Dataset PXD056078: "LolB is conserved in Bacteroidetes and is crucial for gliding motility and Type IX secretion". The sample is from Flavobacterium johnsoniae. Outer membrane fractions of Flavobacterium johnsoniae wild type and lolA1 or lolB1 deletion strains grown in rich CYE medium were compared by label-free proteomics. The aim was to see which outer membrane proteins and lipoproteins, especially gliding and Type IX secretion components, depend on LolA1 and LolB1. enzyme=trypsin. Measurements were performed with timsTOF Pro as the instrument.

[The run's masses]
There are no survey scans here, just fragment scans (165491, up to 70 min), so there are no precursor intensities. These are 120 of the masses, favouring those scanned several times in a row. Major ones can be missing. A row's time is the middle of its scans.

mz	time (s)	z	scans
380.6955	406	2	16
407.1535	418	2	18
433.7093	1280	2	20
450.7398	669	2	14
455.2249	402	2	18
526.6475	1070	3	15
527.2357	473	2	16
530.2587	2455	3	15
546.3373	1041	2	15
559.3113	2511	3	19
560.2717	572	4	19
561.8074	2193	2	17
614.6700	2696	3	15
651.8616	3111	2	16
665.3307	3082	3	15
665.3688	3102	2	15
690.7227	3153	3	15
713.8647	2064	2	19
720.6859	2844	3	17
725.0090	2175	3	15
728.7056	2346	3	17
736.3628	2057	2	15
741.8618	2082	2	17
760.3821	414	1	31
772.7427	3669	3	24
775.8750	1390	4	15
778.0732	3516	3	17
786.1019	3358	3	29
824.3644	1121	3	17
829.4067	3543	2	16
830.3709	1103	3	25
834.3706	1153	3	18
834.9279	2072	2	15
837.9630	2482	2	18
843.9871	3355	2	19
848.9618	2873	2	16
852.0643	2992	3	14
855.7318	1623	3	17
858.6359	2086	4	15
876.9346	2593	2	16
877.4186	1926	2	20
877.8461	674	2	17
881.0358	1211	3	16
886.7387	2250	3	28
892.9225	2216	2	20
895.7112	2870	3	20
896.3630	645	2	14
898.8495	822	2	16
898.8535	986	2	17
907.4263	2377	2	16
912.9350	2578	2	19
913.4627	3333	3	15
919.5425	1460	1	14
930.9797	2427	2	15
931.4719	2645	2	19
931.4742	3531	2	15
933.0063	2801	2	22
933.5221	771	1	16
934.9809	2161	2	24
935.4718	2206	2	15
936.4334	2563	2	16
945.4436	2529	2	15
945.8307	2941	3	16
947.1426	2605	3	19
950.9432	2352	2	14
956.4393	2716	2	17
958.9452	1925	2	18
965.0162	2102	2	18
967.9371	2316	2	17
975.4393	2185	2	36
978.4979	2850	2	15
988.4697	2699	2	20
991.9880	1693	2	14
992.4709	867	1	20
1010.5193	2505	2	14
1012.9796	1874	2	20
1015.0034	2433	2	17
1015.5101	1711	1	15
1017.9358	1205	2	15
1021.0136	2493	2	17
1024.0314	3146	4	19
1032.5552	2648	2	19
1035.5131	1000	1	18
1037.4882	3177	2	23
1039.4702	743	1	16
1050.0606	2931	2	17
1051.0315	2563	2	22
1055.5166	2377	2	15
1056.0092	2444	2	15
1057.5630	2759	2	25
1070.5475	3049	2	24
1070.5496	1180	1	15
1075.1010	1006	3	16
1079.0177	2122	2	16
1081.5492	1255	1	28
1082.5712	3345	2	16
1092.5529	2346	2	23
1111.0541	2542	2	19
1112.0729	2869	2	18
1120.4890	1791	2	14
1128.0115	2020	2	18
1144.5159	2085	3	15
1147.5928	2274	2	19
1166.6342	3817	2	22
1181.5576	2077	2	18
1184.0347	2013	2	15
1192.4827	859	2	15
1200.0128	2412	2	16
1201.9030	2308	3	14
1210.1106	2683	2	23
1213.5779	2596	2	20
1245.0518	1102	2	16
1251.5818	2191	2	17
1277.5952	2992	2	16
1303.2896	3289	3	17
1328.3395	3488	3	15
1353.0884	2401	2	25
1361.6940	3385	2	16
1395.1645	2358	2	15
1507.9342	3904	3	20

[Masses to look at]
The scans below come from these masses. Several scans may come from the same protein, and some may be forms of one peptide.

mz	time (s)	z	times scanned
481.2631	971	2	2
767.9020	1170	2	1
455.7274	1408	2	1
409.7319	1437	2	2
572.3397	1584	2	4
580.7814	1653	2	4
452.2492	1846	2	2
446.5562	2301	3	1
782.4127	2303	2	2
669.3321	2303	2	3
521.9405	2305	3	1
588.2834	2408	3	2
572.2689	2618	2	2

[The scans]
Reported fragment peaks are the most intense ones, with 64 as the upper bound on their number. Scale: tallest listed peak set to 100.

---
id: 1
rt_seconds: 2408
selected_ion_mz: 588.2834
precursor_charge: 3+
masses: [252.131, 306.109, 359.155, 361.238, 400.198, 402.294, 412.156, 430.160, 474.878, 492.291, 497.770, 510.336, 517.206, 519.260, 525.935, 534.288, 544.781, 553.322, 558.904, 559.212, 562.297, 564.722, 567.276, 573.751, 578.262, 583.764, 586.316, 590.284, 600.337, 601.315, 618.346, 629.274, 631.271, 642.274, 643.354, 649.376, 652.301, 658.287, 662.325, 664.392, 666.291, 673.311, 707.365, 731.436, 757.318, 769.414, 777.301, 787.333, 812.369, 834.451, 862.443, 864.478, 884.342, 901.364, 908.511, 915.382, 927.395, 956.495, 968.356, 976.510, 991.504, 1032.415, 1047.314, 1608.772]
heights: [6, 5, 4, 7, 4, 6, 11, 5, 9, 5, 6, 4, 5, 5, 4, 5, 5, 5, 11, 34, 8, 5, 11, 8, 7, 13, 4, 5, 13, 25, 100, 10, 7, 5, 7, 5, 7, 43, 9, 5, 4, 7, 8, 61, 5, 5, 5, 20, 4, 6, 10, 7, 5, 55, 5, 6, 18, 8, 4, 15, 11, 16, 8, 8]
Proposed sequence: HYEEVENMLQETLK
Match confidence: 99%
Peaks accounted for: y5 at 618.346 | y6 at 731.436 | b7 at 901.364 | b5 at 658.287 | b4 at 559.212 | y5-NH3 at 601.315 | b6 at 787.333 | b8 at 1032.415 | y8 at 976.510 | y5-H2O at 600.337 | b3-H2O at 412.156 | y13-NH3 at 1608.772 | y3 at 361.238 | b7-NH3 at 884.342 | int QET at 359.155

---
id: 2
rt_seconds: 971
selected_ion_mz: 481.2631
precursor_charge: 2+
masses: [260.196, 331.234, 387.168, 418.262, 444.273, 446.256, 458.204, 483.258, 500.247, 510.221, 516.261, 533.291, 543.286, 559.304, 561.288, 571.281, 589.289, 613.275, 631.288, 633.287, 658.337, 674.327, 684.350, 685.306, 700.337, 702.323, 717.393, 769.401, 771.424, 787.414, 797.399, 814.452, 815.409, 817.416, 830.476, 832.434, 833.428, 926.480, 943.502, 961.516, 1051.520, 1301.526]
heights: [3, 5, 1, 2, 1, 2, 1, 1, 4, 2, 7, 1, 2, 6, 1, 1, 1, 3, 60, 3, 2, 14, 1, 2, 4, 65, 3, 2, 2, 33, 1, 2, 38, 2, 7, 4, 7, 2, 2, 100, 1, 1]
Proposed sequence: MLRDDALK
Match confidence: 99%
Peaks accounted for: parent at 961.516 | b6 at 702.323 | b5 at 631.288 | b7 at 815.409 | a7 at 787.414 | a6 at 674.327 | b4 at 516.261 | y7 at 830.476 | y3 at 331.234 | int LRDD at 500.247 | y6 at 717.393 | b5-H2O at 613.275 | y2 at 260.196 | b6-NH3 at 685.306 | y4 at 446.256 | y5 at 561.288 | b7-H2O at 797.399

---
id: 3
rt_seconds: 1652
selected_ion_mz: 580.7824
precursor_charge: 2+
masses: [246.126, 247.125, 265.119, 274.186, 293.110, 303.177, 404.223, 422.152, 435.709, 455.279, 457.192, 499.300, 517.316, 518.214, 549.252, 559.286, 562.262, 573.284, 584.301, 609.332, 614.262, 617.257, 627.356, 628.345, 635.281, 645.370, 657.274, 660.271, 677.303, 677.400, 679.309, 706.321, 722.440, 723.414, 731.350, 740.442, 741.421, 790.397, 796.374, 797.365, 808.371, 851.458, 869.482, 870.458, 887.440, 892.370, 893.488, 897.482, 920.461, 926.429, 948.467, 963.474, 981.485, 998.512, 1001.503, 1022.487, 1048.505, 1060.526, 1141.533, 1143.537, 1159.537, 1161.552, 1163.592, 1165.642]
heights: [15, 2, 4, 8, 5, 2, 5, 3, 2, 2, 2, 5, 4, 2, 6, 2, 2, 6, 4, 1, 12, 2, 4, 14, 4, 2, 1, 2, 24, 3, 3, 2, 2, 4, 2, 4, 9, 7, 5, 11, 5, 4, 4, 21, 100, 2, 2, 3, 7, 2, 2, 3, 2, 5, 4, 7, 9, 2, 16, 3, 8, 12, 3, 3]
Proposed sequence: C[Carbamidomethyl]LPLQC[Carbamidomethyl]DVR
Match confidence: 99%
Peaks accounted for: y7 at 887.440 | y5 at 677.303 | a2 at 246.126 | int PLQC[Carbamidomethyl]D at 614.262 | y2 at 274.186 | y6 at 790.397 | y4 at 549.252 | y7-NH3++ at 435.709 | y5-NH3 at 660.271

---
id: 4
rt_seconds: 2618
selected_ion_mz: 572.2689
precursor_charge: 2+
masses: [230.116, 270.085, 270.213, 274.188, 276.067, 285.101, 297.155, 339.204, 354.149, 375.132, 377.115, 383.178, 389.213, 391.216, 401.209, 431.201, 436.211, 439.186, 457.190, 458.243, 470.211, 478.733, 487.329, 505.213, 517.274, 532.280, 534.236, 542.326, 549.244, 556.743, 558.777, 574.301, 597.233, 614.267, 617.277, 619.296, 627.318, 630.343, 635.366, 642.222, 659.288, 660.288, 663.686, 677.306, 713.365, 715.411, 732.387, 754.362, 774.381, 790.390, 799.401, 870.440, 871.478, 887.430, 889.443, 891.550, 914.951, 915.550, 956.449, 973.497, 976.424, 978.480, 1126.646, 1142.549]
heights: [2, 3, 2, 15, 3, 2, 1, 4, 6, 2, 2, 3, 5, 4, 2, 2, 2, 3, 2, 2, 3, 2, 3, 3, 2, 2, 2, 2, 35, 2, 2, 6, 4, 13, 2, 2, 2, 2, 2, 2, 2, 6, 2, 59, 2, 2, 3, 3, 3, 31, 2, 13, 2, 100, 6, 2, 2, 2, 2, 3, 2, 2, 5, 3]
Compared with scan 3, this peptide measures about 17.03 Da lighter. Recurring here: that scan's y2, y4, y5 and y6.
Proposed sequence: C[Pyro-carbamidomethyl]LPLQC[Carbamidomethyl]DVR
Match confidence: 75%
Peaks accounted for: y5 at 677.306 | y4 at 549.244 | y6 at 790.390 | y2 at 274.188 | b3 at 354.149 | y3 at 389.213 | int PLQ at 339.204 | int C[Carbamidomethyl]D at 276.067 | int C[Carbamidomethyl]DV at 375.132 | y5-H2O at 659.288

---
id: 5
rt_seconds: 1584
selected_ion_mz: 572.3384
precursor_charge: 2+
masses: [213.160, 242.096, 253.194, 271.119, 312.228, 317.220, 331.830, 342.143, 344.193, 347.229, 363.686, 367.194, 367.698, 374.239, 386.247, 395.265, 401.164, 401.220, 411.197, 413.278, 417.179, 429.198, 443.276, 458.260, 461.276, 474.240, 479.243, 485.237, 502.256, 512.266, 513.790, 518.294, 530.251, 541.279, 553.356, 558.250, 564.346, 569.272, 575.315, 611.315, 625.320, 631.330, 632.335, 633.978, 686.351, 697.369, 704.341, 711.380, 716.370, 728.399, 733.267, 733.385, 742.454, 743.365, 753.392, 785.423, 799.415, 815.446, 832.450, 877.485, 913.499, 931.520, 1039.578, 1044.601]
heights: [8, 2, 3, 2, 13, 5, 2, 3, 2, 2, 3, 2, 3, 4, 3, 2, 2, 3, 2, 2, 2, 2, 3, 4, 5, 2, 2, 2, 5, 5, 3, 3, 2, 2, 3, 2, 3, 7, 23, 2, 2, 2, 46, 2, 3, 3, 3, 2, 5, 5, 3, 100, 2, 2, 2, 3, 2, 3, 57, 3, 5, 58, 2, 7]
Proposed sequence: VIVVTGGGSGLGK
Match confidence: 99%
Peaks accounted for: y9 at 733.385 | y11 at 931.520 | y10 at 832.450 | y8 at 632.335 | y7 at 575.315 | b3 at 312.228 | b2 at 213.160 | y12 at 1044.601 | y11-H2O at 913.499 | y3 at 317.220 | y5 at 461.276 | y4 at 374.239 | y6 at 518.294 | y9++ at 367.194 | int IVVT at 413.278

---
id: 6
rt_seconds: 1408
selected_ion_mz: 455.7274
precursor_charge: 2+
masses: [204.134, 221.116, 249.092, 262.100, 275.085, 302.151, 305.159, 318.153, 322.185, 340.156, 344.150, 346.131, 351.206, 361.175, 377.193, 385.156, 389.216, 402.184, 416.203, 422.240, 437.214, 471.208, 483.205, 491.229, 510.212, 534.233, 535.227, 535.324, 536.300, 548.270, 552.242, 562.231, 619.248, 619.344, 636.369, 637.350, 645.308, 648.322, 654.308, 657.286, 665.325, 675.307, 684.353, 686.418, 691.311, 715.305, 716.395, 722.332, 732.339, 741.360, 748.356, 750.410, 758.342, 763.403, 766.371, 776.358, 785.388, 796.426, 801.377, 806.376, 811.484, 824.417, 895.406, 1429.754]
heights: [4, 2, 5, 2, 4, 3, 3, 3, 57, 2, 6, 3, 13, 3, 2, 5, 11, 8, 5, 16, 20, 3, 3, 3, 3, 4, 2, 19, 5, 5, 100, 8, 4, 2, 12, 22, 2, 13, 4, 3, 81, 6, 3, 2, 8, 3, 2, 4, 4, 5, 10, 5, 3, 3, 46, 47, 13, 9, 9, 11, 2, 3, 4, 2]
Proposed sequence: NC[Carbamidomethyl]TLAFGK
Match confidence: 90%
Peaks accounted for: y5 at 535.324 | y4 at 422.240 | y3 at 351.206 | y6 at 636.369 | b2 at 275.085 | y2 at 204.134 | b4-H2O at 471.208 | y6-NH3 at 619.344

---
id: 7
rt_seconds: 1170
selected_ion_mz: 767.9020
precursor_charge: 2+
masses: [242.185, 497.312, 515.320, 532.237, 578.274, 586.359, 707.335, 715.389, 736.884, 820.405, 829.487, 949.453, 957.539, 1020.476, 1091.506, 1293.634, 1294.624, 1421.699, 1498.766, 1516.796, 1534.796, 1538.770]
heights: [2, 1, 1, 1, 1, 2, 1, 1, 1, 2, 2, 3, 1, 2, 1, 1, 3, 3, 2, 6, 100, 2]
Proposed sequence: LKTTAAELESETGGK
Match confidence: 99%
Peaks accounted for: parent at 1534.796 | y9 at 949.453 | y14 at 1421.699 | b6 at 586.359 | y10 at 1020.476 | y8 at 820.405 | b2 at 242.185 | b5-H2O at 497.312 | y11 at 1091.506 | b5 at 515.320 | y13 at 1293.634 | b7 at 715.389 | b9 at 957.539 | y6 at 578.274

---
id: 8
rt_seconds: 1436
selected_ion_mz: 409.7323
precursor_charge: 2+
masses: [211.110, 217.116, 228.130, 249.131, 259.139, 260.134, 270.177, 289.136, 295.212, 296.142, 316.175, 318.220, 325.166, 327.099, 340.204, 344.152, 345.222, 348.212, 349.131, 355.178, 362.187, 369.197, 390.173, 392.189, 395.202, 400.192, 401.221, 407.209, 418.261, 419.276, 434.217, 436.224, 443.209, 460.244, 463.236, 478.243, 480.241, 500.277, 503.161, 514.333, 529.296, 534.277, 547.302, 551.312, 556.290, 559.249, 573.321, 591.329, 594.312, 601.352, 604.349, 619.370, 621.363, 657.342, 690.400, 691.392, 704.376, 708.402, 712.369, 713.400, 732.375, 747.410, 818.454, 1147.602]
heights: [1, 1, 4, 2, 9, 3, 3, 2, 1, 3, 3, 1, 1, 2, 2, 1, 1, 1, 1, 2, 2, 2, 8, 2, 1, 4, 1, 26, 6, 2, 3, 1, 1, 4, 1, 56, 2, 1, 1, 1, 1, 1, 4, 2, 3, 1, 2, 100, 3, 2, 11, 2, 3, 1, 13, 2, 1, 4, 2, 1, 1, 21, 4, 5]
Proposed sequence: AGVLAMTR
Match confidence: 99%
Peaks accounted for: y5 at 591.329 | y4 at 478.243 | y3 at 407.209 | y7 at 747.410 | y6 at 690.400 | y2-NH3 at 259.139 | y3-NH3 at 390.173 | b3 at 228.130 | parent at 818.454 | y5-H2O at 573.321 | parent-NH3++ at 401.221

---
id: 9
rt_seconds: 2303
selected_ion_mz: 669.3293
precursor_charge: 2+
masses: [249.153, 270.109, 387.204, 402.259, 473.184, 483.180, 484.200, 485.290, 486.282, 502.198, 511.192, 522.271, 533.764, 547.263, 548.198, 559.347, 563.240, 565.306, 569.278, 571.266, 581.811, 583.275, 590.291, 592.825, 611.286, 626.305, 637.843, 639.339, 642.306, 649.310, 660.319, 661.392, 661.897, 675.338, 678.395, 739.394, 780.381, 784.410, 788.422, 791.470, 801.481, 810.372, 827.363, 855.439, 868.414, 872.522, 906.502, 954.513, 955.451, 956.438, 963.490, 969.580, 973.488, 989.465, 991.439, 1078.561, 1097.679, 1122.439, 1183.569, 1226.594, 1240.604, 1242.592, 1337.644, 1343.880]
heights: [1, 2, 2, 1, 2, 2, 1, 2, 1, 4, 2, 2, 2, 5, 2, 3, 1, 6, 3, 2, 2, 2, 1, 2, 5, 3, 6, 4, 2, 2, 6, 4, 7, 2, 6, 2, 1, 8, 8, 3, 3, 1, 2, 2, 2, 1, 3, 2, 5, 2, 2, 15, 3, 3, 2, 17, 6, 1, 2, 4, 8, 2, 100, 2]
Proposed sequence: PGDLSEKFDMAK
Match confidence: 90%
Peaks accounted for: parent at 1337.644 | y11 at 1240.604 | parent-H2O++ at 660.319 | y8 at 955.451 | y5 at 611.286 | b9 at 989.465 | b3 at 270.109 | y10 at 1183.569 | y10-H2O++ at 583.275 | y6 at 739.394 | y7 at 868.414

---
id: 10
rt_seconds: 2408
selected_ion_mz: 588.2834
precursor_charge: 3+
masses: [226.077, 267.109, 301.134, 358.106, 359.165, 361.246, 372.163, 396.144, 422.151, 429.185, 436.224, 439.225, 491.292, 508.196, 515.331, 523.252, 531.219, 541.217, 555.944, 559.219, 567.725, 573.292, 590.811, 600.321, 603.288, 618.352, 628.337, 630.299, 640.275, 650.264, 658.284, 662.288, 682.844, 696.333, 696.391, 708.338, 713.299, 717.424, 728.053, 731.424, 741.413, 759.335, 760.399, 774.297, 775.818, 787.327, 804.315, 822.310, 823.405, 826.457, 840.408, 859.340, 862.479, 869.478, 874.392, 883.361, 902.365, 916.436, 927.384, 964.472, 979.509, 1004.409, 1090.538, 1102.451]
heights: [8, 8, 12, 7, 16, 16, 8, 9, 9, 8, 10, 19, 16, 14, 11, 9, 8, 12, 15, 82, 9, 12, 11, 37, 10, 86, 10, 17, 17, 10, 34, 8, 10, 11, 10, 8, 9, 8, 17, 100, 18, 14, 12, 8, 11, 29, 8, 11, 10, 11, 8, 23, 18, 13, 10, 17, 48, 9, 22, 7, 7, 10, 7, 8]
The same precursor as scan 1 and at about the same time. Shared peaks include that scan's b4, b5, b6, y3, y5 and y6.
Proposed sequence: HYEEVENMLQETLK
Match confidence: 99%
Peaks accounted for: y6 at 731.424 | y5 at 618.352 | b4 at 559.219 | b5 at 658.284 | b6 at 787.327 | y7 at 862.479 | b7-H2O at 883.361 | b5-H2O at 640.275 | y3 at 361.246 | b8-NH3++ at 508.196 | a6 at 759.335 | b2 at 301.134 | b4-H2O at 541.217 | a4 at 531.219

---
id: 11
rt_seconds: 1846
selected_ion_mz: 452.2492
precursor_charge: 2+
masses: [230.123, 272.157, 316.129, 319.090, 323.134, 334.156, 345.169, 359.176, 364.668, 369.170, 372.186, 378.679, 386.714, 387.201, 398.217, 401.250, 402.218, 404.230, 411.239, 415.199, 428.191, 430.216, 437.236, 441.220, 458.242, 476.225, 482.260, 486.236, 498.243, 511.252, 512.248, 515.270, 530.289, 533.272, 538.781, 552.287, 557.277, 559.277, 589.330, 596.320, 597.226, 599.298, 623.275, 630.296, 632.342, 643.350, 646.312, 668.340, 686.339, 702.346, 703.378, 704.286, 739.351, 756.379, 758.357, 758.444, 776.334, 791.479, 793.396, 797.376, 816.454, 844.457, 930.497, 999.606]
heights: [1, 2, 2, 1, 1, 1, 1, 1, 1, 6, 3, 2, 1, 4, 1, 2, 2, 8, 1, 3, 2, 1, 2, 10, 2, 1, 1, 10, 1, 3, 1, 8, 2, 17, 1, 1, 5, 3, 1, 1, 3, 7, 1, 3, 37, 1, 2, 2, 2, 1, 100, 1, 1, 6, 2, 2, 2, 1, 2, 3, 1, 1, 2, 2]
Proposed sequence: SLAVEWAK
Match confidence: 99%
Peaks accounted for: y6 at 703.378 | y5 at 632.342 | y4 at 533.272 | int AVEW at 486.236 | y3 at 404.230 | y4-H2O at 515.270 | y3-NH3 at 387.201 | int VEW at 415.199 | int EW at 316.129 | b3 at 272.157 | b6-H2O at 668.340 | y7 at 816.454 | b5-H2O at 482.260

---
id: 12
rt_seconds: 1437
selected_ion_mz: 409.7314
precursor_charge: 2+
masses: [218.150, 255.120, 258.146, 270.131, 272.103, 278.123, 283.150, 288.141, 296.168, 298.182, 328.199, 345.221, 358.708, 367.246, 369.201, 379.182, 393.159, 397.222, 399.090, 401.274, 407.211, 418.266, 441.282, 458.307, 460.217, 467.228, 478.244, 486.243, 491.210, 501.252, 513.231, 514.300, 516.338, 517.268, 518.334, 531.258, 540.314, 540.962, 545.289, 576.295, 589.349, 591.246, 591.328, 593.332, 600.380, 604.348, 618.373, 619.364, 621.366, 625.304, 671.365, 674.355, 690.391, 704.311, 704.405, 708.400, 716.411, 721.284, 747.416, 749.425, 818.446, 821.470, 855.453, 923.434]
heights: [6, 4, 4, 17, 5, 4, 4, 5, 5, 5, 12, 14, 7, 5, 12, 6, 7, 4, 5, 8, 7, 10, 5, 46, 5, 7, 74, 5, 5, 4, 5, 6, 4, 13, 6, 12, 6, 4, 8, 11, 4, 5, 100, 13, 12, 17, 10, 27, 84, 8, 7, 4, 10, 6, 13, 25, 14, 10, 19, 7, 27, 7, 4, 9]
Same precursor as scan 8 and at about the same time. Recurring here: that scan's y3, y4, y5, y6 and y7.
Proposed sequence: AGVLAMTR
Match confidence: 99%
Peaks accounted for: y5 at 591.328 | y4 at 478.244 | y7 at 747.416 | y6 at 690.391 | y3 at 407.211 | y5++ at 296.168

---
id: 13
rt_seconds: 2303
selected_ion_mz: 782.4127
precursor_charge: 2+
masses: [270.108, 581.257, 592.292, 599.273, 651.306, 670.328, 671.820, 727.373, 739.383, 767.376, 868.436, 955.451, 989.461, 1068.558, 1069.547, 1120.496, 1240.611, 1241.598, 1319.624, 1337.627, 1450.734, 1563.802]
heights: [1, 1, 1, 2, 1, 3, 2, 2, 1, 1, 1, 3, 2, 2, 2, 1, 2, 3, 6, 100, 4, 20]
Against scan 9, this peptide measures about 226.17 Da heavier. Shared peaks include scan 9's y6, y8 and y11.
Proposed sequence: LLPGDLSEKFDMAK
Match confidence: 99%
Peaks accounted for: y12 at 1337.627 | y12-H2O at 1319.624 | y13 at 1450.734 | y8 at 955.451 | y9 at 1068.558 | int PGDLSE at 599.273 | y11 at 1240.611 | int PGD at 270.108 | y10++ at 592.292 | y7 at 868.436 | y6 at 739.383

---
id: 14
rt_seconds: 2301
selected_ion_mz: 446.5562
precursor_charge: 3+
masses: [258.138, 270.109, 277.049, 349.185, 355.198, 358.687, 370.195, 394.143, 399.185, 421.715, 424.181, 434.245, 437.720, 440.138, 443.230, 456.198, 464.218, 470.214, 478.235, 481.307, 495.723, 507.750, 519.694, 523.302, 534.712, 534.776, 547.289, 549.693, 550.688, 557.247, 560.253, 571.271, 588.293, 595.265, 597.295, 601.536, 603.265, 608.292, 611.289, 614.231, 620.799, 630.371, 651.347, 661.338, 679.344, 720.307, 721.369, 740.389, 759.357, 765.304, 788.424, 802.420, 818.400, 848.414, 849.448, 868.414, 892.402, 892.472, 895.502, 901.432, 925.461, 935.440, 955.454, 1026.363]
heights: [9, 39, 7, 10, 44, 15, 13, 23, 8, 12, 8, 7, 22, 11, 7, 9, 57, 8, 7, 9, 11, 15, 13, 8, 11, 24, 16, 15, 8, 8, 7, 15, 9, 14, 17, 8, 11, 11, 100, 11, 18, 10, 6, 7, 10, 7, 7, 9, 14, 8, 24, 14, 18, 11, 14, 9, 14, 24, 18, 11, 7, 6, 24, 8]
Same neutral mass as scan 9, at another charge and at about the same time. Recurring here: scan 9's b3, y5, y7 and y8.
Proposed sequence: PGDLSEKFDMAK
Match confidence: 99%
Peaks accounted for: y5 at 611.289 | y4 at 464.218 | b3 at 270.109 | y9++ at 534.776 | y8 at 955.454 | int FDM at 394.143 | b8++ at 437.720 | y11++ at 620.799 | y6++ at 370.195 | y3 at 349.185 | y7 at 868.414 | y6-H2O at 721.369 | y8++ at 478.235

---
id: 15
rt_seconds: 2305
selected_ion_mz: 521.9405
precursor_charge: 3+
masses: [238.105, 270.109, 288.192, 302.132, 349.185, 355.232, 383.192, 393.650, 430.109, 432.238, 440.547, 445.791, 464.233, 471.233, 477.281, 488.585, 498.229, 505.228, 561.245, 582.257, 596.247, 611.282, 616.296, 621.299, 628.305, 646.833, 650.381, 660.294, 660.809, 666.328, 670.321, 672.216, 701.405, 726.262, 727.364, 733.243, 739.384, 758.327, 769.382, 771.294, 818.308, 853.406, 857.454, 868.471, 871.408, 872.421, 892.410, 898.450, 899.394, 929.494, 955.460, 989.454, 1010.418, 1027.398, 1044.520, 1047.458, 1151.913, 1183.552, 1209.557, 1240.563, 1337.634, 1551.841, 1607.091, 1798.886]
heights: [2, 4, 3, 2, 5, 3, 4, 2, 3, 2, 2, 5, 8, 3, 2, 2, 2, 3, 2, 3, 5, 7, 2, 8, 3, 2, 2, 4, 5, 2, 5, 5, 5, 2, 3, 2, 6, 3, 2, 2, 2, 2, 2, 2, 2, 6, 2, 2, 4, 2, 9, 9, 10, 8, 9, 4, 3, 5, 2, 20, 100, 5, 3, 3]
The same neutral mass as scan 13, in a different charge state and at about the same time. Recurring here: scan 13's y6, y8 and y12.
Proposed sequence: LLPGDLSEKFDMAK
Match confidence: 90%
Peaks accounted for: y12 at 1337.634 | y11 at 1240.563 | y8 at 955.460 | y5 at 611.282 | y6 at 739.384 | y12-NH3++ at 660.809 | y10 at 1183.552 | y3 at 349.185 | int PGD at 270.109 | int LPGD at 383.192

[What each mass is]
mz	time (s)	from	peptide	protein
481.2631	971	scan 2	MLRDDALK	NAD(P)-dependent dehydrogenase, short-chain alcohol dehydrogenase family (A0A1M5JR49)
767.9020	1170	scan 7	LKTTAAELESETGGK	NAD(P)-dependent dehydrogenase, short-chain alcohol dehydrogenase family (A0A1M5JR49)
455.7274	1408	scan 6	NC[Carbamidomethyl]TLAFGK	NAD(P)-dependent dehydrogenase, short-chain alcohol dehydrogenase family (A0A1M5JR49)
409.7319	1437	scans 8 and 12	AGVLAMTR	NAD(P)-dependent dehydrogenase, short-chain alcohol dehydrogenase family (A0A1M5JR49)
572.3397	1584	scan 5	VIVVTGGGSGLGK	NAD(P)-dependent dehydrogenase, short-chain alcohol dehydrogenase family (A0A1M5JR49)
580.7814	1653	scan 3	C[Carbamidomethyl]LPLQC[Carbamidomethyl]DVR	NAD(P)-dependent dehydrogenase, short-chain alcohol dehydrogenase family (A0A1M5JR49)
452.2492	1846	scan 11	SLAVEWAK	NAD(P)-dependent dehydrogenase, short-chain alcohol dehydrogenase family (A0A1M5JR49)
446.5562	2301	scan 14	PGDLSEKFDMAK	NAD(P)-dependent dehydrogenase, short-chain alcohol dehydrogenase family (A0A1M5JR49)
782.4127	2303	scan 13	LLPGDLSEKFDMAK	NAD(P)-dependent dehydrogenase, short-chain alcohol dehydrogenase family (A0A1M5JR49)
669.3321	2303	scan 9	PGDLSEKFDMAK	NAD(P)-dependent dehydrogenase, short-chain alcohol dehydrogenase family (A0A1M5JR49)
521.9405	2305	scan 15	LLPGDLSEKFDMAK	NAD(P)-dependent dehydrogenase, short-chain alcohol dehydrogenase family (A0A1M5JR49)
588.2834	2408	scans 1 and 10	HYEEVENMLQETLK	NAD(P)-dependent dehydrogenase, short-chain alcohol dehydrogenase family (A0A1M5JR49)
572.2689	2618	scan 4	C[Pyro-carbamidomethyl]LPLQC[Carbamidomethyl]DVR (uncertain)	NAD(P)-dependent dehydrogenase, short-chain alcohol dehydrogenase family (A0A1M5JR49), if the peptide is right

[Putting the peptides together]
- Scans 1, 2, 3, 5, 6, 7, 8, 9, 10, 11, 12, 13, 14 and 15: 10 peptides of NAD(P)-dependent dehydrogenase, short-chain alcohol dehydrogenase family (SAMN05444388_102648, A0A1M5JR49). These scans cover residues 7-14, 17-29, 52-89, 130-137, 172-187 and 209-222 of its 293 residues. Scan 4 may belong here too.